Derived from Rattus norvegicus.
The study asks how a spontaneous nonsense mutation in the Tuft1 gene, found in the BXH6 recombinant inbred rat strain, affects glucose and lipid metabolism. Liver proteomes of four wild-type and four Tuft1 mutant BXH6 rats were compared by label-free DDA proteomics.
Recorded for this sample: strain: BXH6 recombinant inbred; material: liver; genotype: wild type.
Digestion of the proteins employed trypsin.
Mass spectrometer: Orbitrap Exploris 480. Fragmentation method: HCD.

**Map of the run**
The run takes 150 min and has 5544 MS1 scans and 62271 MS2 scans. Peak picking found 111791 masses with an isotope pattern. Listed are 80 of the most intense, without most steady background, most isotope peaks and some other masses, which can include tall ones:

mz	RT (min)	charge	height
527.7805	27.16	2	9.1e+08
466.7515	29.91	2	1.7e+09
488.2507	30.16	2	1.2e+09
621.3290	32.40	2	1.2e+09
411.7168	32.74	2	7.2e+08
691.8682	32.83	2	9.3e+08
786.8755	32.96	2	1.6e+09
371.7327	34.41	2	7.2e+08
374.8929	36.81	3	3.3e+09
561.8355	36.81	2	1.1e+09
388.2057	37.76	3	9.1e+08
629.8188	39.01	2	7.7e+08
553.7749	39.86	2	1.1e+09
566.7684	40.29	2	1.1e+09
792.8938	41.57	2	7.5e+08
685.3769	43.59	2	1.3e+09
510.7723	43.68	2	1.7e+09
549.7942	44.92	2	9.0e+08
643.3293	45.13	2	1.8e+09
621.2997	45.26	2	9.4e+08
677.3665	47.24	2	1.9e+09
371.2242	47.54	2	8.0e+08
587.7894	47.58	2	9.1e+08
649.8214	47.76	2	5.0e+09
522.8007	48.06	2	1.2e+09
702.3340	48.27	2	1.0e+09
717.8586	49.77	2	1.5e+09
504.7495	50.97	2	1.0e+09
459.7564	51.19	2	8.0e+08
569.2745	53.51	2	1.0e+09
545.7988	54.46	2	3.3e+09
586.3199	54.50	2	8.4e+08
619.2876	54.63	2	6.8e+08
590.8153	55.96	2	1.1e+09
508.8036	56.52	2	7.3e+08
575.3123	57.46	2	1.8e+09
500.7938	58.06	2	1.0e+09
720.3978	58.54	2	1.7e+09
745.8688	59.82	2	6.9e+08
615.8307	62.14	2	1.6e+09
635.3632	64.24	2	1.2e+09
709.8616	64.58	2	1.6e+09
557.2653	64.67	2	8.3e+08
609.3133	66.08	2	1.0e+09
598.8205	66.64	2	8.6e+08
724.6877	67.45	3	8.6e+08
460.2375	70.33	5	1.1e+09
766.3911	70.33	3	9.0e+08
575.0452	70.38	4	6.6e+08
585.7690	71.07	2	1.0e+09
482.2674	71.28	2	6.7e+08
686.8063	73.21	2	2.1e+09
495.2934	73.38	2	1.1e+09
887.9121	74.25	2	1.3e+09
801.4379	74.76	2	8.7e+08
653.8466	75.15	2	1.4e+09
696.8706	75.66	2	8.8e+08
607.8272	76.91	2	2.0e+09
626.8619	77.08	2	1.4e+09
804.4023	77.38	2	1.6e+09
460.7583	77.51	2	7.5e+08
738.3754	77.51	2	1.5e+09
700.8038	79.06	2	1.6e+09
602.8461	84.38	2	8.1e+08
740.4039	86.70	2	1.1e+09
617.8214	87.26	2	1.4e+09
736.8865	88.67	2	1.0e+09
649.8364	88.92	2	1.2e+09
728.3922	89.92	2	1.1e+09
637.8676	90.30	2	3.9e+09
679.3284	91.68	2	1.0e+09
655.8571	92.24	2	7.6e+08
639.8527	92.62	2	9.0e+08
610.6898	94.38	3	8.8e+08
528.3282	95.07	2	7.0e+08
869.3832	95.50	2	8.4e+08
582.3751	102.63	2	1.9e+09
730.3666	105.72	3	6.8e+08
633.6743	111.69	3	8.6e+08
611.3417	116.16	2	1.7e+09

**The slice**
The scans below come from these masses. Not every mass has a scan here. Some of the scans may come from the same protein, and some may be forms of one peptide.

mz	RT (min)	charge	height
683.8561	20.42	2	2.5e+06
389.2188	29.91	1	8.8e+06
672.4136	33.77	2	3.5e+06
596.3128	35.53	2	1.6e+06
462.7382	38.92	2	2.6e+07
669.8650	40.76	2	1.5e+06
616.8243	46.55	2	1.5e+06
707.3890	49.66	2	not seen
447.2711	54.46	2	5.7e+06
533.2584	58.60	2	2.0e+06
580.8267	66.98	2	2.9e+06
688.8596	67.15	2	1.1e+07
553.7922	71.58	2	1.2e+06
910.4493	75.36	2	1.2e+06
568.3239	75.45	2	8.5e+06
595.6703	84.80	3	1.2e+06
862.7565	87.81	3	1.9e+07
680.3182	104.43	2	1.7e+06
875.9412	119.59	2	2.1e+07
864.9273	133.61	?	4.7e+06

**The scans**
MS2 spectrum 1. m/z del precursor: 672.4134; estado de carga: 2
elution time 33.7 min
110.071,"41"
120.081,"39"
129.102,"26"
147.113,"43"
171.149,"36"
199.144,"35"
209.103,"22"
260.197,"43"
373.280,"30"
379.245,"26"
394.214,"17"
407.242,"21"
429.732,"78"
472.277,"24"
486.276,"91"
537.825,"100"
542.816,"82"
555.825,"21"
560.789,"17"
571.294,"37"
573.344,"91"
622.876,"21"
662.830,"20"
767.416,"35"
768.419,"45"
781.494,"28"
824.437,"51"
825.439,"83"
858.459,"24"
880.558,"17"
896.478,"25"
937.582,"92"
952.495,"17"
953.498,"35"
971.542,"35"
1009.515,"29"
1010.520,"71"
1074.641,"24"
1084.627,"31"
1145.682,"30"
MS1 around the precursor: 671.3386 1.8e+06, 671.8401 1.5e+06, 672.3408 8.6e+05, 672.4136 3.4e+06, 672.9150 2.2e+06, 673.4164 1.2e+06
Matched peaks: 147.113 -> y1; 260.197 -> y2; 373.280 -> y3; 781.494 -> y7; 880.558 -> y8; 937.582 -> y9; 1074.641 -> y10; 537.825 -> y10++; 1145.682 -> y11; 573.344 -> y11++; 622.876 -> y12++; 199.144 -> b2; 407.242 -> b4; 394.214 -> b8++; 858.459 -> b9; 429.732 -> b9++; 971.542 -> b10; 486.276 -> b10++; 1084.627 -> b11; 542.816 -> b11++; 129.102 -> y1-H2O; 171.149 -> a2; 379.245 -> a4; 209.103 -> AH internal; 110.071 -> Imm-H
Top candidate: VVAHGVSHAILLK
Assignment confidence: secure, 99%
Alternative assignments: n/a
Source protein: All-trans-retinol 13,14-reductase (Retsat, Q8VHE9)
Probably mixed in: FGQGGAGPVGGQGPR, charge 2, m/z 671.34; its peaks: 571.294 -> y6; 767.416 -> y8; 824.437 -> y9; 952.495 -> y11; 1009.515 -> y12

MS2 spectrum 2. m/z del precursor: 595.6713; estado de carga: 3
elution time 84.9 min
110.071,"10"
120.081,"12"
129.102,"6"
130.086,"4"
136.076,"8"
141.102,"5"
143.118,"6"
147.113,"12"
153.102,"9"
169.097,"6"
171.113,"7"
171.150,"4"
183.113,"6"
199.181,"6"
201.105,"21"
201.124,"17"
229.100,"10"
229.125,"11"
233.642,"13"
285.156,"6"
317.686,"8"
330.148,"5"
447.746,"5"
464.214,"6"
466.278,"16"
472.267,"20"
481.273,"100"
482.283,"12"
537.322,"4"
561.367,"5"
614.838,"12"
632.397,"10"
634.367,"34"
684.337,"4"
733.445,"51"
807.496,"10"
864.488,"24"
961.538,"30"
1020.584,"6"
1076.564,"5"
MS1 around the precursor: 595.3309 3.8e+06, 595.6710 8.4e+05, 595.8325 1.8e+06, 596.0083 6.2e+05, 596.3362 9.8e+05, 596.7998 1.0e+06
Matched peaks: 466.278 -> y4; 233.642 -> y4++; 634.367 -> y6; 317.686 -> y6++; 614.838 -> y12++
Top candidate: AGLTLTPPEGTLPAPPPR
Assignment confidence: uncertain, 60%
Alternative assignments: something unlisted, uncertain, 40%
Source protein: V-type proton ATPase subunit a (Tcirg1, A0A8I5ZND3), if the peptide is right
Probably mixed in: LDPMTATSLLK, charge 2, m/z 595.33; its peaks: 147.113 -> y1; 632.397 -> y6; 733.445 -> y7; 864.488 -> y8; 961.538 -> y9; 1076.564 -> y10

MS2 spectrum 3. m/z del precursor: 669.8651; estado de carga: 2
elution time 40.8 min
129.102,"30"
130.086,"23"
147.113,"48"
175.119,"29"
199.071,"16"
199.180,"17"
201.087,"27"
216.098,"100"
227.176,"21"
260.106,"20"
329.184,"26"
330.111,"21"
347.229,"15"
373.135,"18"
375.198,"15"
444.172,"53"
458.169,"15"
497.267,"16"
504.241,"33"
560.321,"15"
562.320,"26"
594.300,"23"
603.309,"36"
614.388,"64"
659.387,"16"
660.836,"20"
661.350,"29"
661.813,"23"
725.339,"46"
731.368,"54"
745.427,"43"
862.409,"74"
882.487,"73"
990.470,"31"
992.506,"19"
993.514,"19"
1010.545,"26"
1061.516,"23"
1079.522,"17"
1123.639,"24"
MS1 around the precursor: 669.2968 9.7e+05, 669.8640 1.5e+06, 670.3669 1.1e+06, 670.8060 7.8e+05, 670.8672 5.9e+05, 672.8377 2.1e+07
Matched peaks: 147.113 -> y1; 347.229 -> y3; 614.388 -> y6; 745.427 -> y7; 882.487 -> y8; 1010.545 -> y9; 1123.639 -> y10; 562.320 -> y10++; 216.098 -> b2; 329.184 -> b3; 594.300 -> b5; 725.339 -> b6; 992.506 -> b9; 1079.522 -> b10; 129.102 -> y1-H2O; 130.086 -> y1-NH3; 993.514 -> y9-NH3; 497.267 -> y9-NH3++; 199.071 -> b2-NH3; 1061.516 -> b10-H2O; 661.350 -> parent-NH3++
Top candidate: SQLQHMPVASIK
Assignment confidence: secure, 99%
Alternative assignments: n/a
Source protein: Replication protein A 32 kDa subunit (Rpa2, Q63528)

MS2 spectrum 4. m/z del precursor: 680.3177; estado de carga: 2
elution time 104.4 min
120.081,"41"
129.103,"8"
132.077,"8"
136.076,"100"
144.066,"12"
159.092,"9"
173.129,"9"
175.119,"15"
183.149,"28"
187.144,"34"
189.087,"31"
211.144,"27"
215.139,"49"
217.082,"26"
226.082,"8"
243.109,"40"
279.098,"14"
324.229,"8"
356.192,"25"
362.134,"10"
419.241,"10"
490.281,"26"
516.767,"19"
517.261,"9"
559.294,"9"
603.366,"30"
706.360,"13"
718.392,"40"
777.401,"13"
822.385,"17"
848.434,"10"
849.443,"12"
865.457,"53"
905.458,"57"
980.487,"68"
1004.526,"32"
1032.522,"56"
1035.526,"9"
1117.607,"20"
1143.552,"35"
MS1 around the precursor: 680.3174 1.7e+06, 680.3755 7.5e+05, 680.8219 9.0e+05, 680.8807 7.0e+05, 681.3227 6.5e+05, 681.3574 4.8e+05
Matched peaks: 175.119 -> y1; 419.241 -> y3; 490.281 -> y4; 603.366 -> y5; 718.392 -> y6; 865.457 -> y7; 980.487 -> y8; 1143.552 -> y9; 217.082 -> b2; 848.434 -> y7-NH3; 362.134 -> b3-H2O; 189.087 -> a2; 279.098 -> YD internal; 120.081 -> Imm-F; 136.076 -> Imm-Y
Top candidate: DTYDFDIAMLR
Assignment confidence: secure, 99%
Alternative assignments: n/a
Source protein: Coagulation factor X (F10, Q63207)

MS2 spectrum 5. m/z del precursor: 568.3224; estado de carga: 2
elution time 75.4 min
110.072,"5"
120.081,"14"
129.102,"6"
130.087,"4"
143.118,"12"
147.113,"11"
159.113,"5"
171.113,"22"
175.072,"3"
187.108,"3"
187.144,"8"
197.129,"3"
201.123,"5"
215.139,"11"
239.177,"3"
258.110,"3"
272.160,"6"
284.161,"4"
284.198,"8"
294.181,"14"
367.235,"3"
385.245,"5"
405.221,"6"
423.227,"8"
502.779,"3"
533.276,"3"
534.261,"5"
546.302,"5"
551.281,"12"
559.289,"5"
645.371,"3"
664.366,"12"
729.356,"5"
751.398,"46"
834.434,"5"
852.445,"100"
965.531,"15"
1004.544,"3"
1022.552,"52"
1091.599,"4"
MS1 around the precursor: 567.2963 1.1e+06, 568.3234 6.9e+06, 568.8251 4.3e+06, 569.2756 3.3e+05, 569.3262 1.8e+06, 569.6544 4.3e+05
Matched peaks: 147.113 -> y1; 294.181 -> y2; 423.227 -> y3; 551.281 -> y4; 664.366 -> y5; 751.398 -> y6; 852.445 -> y7; 965.531 -> y8; 1022.552 -> y9; 171.113 -> b2; 284.198 -> b3; 385.245 -> b4; 129.102 -> y1-H2O; 130.087 -> y1-NH3; 533.276 -> y4-H2O; 534.261 -> y4-NH3; 834.434 -> y7-H2O; 1004.544 -> y9-H2O; 502.779 -> y9-H2O++; 367.235 -> b4-H2O; 143.118 -> a2; 187.144 -> IT-CO internal; 197.129 -> IT-H2O internal; 201.123 -> SL internal; 215.139 -> IT internal; 258.110 -> QE internal; 272.160 -> GIT internal; 120.081 -> Imm-F
Top candidate: LGITSLQEFK
Assignment confidence: secure, 99%
Alternative assignments: n/a
Source protein: Tumor protein D52 (Tpd52, A0ABK0LBP7)

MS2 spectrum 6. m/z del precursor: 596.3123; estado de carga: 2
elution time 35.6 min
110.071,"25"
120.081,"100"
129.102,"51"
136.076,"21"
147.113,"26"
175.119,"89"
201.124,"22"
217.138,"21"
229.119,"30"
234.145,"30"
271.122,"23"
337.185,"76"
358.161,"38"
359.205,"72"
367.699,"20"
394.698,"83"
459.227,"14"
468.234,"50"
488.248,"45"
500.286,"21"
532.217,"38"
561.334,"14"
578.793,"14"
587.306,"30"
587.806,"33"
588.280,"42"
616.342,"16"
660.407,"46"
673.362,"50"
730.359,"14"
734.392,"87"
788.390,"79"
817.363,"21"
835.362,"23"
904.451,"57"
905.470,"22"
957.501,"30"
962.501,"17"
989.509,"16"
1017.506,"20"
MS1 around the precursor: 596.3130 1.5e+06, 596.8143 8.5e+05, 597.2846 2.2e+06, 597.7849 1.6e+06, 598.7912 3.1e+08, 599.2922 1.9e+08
Matched peaks: 175.119 -> y1; 561.334 -> y5; 660.407 -> y6; 532.217 -> b4; 730.359 -> b6; 1017.506 -> b9; 271.122 -> b2-NH3; 989.509 -> a9; 587.306 -> parent-H2O++; 587.806 -> parent-NH3++
Top candidate: MREDVVSSIR
Assignment confidence: probable, 90%
Alternative assignments: n/a
Source protein: RCG54790, isoform CRA_c (Tomm5, A6IJ86)

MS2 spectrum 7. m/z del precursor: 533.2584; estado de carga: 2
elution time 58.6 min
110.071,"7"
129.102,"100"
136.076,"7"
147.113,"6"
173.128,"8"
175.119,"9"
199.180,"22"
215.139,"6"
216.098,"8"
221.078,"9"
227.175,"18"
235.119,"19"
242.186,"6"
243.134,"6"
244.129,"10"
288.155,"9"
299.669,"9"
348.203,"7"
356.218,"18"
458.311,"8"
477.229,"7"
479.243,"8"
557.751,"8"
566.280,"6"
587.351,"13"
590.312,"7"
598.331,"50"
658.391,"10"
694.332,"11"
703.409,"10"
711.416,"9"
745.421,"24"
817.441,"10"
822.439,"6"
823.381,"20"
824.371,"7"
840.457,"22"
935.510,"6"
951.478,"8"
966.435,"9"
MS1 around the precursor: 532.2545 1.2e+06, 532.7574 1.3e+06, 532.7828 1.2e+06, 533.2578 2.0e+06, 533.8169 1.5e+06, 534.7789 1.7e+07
Matched peaks: 147.113 -> y1; 477.229 -> y5; 590.312 -> y6; 817.441 -> y8; 966.435 -> y9; 129.102 -> y1-H2O; 221.078 -> a2
Top candidate: VC(+45.99)NLIDSGAK
Assignment confidence: probable, 90%
Alternative assignments: n/a
Source protein: Methylmalonate-semialdehyde/malonate-semialdehyde dehydrogenase [acylating], mitochondrial (Aldh6a1, Q02253)
Probably mixed in: DGM(+15.99)SAEGLLR, charge 2, m/z 532.76; its peaks: 175.119 -> y1; 458.311 -> y4; 587.351 -> y5; 658.391 -> y6; 745.421 -> y7

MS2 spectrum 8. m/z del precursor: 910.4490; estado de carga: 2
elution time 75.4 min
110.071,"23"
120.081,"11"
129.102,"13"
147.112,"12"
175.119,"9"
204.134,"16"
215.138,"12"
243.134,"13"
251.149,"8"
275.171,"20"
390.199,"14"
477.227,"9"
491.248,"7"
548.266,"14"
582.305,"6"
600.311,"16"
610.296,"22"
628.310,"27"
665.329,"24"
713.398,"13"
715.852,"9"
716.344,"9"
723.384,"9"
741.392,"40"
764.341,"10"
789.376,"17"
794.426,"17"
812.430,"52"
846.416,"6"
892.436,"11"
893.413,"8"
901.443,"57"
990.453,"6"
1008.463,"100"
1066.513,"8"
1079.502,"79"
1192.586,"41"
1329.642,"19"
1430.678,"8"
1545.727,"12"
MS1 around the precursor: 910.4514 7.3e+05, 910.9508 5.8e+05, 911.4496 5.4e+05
Matched peaks: 147.112 -> y1; 204.134 -> y2; 275.171 -> y3; 477.227 -> y5; 548.266 -> y6; 764.341 -> y8; 1008.463 -> y10; 1079.502 -> y11; 1192.586 -> y12; 1329.642 -> y13; 665.329 -> y13++; 789.376 -> y15++; 243.134 -> b2; 390.199 -> b3; 491.248 -> b4; 628.310 -> b5; 741.392 -> b6; 812.430 -> b7; 1430.678 -> b13; 715.852 -> b13++; 1545.727 -> b14; 129.102 -> y1-H2O; 990.453 -> y10-H2O; 610.296 -> b5-H2O; 723.384 -> b6-H2O; 794.426 -> b7-H2O; 215.138 -> a2; 600.311 -> a5; 713.398 -> a6; 901.443 -> parent-H2O++; 251.149 -> HL internal; 110.071 -> Imm-H; 120.081 -> Imm-F
Top candidate: EIFTHLAPFSEASDAGK
Assignment confidence: secure, 99%
Alternative assignments: n/a
Source protein: DENN domain containing 10 (Dennd10, A0ABK0LUV8)

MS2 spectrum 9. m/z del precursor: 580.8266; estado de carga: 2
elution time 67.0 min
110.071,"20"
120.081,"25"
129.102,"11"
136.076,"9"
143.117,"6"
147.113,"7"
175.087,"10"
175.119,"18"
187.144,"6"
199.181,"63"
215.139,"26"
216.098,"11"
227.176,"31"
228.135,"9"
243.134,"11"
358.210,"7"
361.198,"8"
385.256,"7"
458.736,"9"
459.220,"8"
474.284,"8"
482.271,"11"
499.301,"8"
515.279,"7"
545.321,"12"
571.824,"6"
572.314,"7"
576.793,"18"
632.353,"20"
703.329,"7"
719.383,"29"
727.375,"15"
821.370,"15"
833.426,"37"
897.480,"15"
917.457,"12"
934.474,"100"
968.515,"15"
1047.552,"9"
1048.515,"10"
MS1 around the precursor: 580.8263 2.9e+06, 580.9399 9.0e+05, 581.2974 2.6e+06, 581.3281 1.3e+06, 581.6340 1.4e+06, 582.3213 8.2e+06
Matched peaks: 175.119 -> y1; 361.198 -> y2; 474.284 -> y3; 545.321 -> y4; 632.353 -> y5; 719.383 -> y6; 833.426 -> y7; 934.474 -> y8; 1047.552 -> y9; 227.176 -> b2; 458.736 -> y8-H2O++; 515.279 -> y9-H2O++; 968.515 -> b9-H2O; 199.181 -> a2; 571.824 -> parent-H2O++; 572.314 -> parent-NH3++; 187.144 -> LT-CO internal; 215.139 -> LT internal; 216.098 -> TN internal
Top candidate: LLTNSSALWR
Assignment confidence: secure, 99%
Alternative assignments: n/a
Source protein: Threonine--tRNA ligase, mitochondrial (Tars2, Q68FW7)

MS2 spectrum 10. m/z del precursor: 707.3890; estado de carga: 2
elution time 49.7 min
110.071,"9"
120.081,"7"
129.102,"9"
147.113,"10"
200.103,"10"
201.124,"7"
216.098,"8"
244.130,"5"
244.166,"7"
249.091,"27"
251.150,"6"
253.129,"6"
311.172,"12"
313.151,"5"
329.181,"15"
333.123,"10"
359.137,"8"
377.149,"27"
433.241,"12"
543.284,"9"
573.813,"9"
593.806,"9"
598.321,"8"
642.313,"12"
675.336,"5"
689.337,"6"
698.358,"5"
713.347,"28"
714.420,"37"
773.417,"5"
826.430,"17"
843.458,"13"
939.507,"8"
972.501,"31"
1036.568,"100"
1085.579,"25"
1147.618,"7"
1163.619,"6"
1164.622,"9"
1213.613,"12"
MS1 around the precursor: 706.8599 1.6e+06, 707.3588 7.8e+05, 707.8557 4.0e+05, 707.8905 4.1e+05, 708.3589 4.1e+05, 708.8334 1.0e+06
Matched peaks: 147.113 -> y1; 433.241 -> y4; 714.420 -> y7; 843.458 -> y8; 972.501 -> y9; 1085.579 -> y10; 201.124 -> b2; 329.181 -> b3; 129.102 -> y1-H2O; 826.430 -> y8-NH3; 598.321 -> y11-H2O++; 311.172 -> b3-H2O
Top candidate: LSQIEEPAISQAK
Assignment confidence: secure, 99%
Alternative assignments: n/a
Source protein: A-kinase anchor protein 5 (Akap5, P24587)

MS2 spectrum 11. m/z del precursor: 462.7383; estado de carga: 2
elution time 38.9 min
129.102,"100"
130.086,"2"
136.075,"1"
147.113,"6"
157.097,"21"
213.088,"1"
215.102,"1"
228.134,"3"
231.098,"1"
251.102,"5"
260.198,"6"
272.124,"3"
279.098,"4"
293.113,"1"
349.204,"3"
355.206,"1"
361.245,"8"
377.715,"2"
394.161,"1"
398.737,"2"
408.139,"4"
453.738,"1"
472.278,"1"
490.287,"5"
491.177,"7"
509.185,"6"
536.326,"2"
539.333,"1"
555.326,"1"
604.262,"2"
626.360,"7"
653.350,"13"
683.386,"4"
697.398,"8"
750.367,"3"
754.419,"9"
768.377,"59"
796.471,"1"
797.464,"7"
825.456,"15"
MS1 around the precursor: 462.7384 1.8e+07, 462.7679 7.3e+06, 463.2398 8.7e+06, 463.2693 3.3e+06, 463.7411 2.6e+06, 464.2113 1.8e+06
Matched peaks: 147.113 -> y1; 260.198 -> y2; 361.245 -> y3; 490.287 -> y4; 653.350 -> y5; 768.377 -> y6; 157.097 -> b2; 272.124 -> b3; 130.086 -> y1-NH3; 472.278 -> y4-H2O; 750.367 -> y6-H2O; 129.102 -> a2; 213.088 -> ET-H2O internal; 215.102 -> VD internal; 231.098 -> ET internal; 251.102 -> DY-CO internal; 279.098 -> DY internal; 293.113 -> YE internal; 394.161 -> YET internal; 408.139 -> DYE internal; 509.185 -> DYET internal; 136.075 -> Imm-Y
Top candidate: GVDYETLK
Assignment confidence: secure, 99%
Alternative assignments: n/a
Source protein: All-trans-retinol 13,14-reductase (Retsat, Q8VHE9)

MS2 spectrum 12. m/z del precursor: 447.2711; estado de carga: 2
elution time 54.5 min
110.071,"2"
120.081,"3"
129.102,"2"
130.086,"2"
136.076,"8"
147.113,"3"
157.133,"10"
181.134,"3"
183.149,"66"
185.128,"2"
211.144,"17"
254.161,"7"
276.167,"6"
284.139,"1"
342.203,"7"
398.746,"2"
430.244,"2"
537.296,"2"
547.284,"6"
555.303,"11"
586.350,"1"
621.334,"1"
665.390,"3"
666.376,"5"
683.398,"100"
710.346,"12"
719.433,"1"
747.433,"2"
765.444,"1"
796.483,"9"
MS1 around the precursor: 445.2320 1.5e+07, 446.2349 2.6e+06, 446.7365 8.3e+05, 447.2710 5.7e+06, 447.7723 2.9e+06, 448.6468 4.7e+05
Matched peaks: 430.244 -> y4; 683.398 -> y6; 342.203 -> y6++; 211.144 -> b2; 254.161 -> y2-H2O; 665.390 -> y6-H2O; 666.376 -> y6-NH3; 183.149 -> a2
Top candidate: LPRPTGPR
Assignment confidence: outside chance, 30%
Alternative assignments: PWKVHVK, outside chance, 15%; something unlisted, uncertain, 55%
Source protein: Mitoferrin-1 (Slc25a37, A0A8L2QC12), if the peptide is right

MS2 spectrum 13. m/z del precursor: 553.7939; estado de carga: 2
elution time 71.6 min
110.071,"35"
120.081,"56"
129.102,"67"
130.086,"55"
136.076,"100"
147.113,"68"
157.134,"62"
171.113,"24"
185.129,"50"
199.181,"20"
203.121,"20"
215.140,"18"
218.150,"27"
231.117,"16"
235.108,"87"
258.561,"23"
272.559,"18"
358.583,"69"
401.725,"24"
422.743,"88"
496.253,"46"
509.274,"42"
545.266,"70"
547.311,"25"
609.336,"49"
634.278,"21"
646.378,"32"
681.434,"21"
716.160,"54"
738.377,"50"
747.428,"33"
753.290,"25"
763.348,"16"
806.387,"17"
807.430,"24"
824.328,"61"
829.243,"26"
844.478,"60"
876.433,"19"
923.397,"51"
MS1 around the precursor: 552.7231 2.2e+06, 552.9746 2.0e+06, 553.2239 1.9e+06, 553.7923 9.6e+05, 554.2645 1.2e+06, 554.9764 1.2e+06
Matched peaks: 147.113 -> y1; 547.311 -> y5; 646.378 -> y6; 747.428 -> y7; 844.478 -> y8; 422.743 -> y8++; 129.102 -> y1-H2O; 130.086 -> y1-NH3; 235.108 -> a2; 120.081 -> Imm-F
Top candidate: DFPTVGLETK
Assignment confidence: probable, 90%
Alternative assignments: n/a
Source protein: Glycoprotein-N-acetylgalactosamine 3-beta-galactosyltransferase 1 (C1galt1, Q9JJ05)

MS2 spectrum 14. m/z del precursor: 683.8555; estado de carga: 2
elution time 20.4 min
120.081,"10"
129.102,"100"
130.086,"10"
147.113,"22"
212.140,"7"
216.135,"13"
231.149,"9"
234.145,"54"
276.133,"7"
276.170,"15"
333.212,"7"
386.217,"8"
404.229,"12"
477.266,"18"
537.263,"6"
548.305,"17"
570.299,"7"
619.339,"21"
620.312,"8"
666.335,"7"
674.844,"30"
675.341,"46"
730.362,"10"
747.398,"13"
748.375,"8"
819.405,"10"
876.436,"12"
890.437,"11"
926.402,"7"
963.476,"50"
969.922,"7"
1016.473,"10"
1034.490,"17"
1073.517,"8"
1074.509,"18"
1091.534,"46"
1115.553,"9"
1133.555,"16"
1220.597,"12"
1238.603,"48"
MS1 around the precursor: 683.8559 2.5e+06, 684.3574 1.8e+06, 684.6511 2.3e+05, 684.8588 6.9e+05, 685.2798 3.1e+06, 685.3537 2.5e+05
Matched peaks: 147.113 -> y1; 234.145 -> y2; 333.212 -> y3; 477.266 -> y5; 548.305 -> y6; 619.339 -> y7; 747.398 -> y8; 876.436 -> y9; 963.476 -> y10; 1091.534 -> y11; 1238.603 -> y12; 276.170 -> b2; 404.229 -> b3; 819.405 -> b7; 890.437 -> b8; 1034.490 -> b10; 1133.555 -> b11; 1220.597 -> b12; 129.102 -> y1-H2O; 130.086 -> y1-NH3; 216.135 -> y2-H2O; 1073.517 -> y11-H2O; 1074.509 -> y11-NH3; 537.263 -> y11-H2O++; 386.217 -> b3-H2O; 1016.473 -> b10-H2O; 1115.553 -> b11-H2O; 674.844 -> parent-H2O++; 675.341 -> parent-NH3++; 276.133 -> FQ internal; 120.081 -> Imm-F
Top candidate: KFQSEQAAGSVSK
Assignment confidence: secure, 99%
Alternative assignments: n/a
Source protein: Mitochondrial fission 1 protein (Fis1, P84817)

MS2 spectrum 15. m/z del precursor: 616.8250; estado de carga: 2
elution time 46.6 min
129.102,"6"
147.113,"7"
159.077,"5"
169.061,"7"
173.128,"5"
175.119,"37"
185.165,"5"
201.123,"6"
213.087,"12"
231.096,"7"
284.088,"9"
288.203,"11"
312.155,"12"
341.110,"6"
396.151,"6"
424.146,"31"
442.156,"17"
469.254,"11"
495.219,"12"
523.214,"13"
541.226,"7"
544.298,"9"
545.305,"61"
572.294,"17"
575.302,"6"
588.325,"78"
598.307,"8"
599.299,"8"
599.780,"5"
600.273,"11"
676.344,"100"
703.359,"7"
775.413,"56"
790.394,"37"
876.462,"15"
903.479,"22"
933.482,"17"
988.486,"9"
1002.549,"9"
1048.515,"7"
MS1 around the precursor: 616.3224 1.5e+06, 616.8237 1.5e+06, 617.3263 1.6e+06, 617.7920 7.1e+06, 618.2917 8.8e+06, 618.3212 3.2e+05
Matched peaks: 147.113 -> y1; 575.302 -> y5; 703.359 -> y6; 790.394 -> y7; 903.479 -> y8; 1002.549 -> y9; 231.096 -> b2; 129.102 -> y1-H2O; 213.087 -> b2-H2O; 312.155 -> b3-H2O
Top candidate: ETVLSQAEEVK
Assignment confidence: secure, 99%
Alternative assignments: n/a
Source protein: A-kinase anchor protein 5 (Akap5, P24587)

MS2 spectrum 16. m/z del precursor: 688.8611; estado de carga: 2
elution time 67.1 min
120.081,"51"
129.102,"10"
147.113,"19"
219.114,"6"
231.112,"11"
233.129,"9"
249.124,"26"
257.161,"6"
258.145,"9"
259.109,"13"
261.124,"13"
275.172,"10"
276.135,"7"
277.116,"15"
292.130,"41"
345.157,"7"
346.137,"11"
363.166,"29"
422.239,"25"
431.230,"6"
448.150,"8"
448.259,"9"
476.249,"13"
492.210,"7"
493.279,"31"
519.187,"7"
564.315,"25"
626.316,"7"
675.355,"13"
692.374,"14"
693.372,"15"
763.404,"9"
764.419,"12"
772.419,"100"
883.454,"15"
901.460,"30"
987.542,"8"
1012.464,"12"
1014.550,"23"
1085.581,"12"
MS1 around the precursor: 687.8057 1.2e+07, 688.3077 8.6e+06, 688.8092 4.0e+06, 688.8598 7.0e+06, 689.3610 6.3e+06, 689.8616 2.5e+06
Matched peaks: 147.113 -> y1; 772.419 -> y7; 901.460 -> y8; 1014.550 -> y9; 1085.581 -> y10; 292.130 -> b3; 363.166 -> b4; 476.249 -> b5; 129.102 -> y1-H2O; 883.454 -> y8-H2O; 345.157 -> b4-H2O; 448.259 -> a5; 219.114 -> FA internal; 276.135 -> GFA internal; 626.316 -> PSVENV internal; 120.081 -> Imm-F
Top candidate: SGFALEPSVENVK
Assignment confidence: secure, 99%
Alternative assignments: n/a
Source protein: Protein phosphatase 1B (Ppm1b, P35815)

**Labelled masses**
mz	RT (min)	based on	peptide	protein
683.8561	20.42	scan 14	KFQSEQAAGSVSK	Fis1
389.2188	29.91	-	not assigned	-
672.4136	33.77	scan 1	VVAHGVSHAILLK	Retsat
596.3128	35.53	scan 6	MREDVVSSIR	Tomm5
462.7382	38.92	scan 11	GVDYETLK	Retsat
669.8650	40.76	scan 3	SQLQHMPVASIK	Rpa2
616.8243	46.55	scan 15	ETVLSQAEEVK	Akap5
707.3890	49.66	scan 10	LSQIEEPAISQAK	Akap5
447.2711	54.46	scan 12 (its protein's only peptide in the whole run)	LPRPTGPR (only a guess)	Slc25a37, if the peptide is right (rests on one peptide)
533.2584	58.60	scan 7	VC(+45.99)NLIDSGAK	Aldh6a1
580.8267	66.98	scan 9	LLTNSSALWR	Tars2
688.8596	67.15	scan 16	SGFALEPSVENVK	Ppm1b
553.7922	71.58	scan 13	DFPTVGLETK	C1galt1
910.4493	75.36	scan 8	EIFTHLAPFSEASDAGK	Dennd10
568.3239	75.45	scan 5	LGITSLQEFK	Tpd52
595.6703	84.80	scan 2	AGLTLTPPEGTLPAPPPR (uncertain)	Tcirg1, if the peptide is right
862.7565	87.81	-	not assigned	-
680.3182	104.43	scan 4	DTYDFDIAMLR	F10
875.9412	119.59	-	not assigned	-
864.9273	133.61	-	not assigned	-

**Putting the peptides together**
- Scans 1 and 11: 2 peptides of All-trans-retinol 13,14-reductase (Retsat, Q8VHE9). These scans cover residues 199-211 and 482-489 of its 609 residues.
- Scans 10 and 15: 2 peptides of A-kinase anchor protein 5 (Akap5, P24587). These scans cover residues 363-386 of its 714 residues.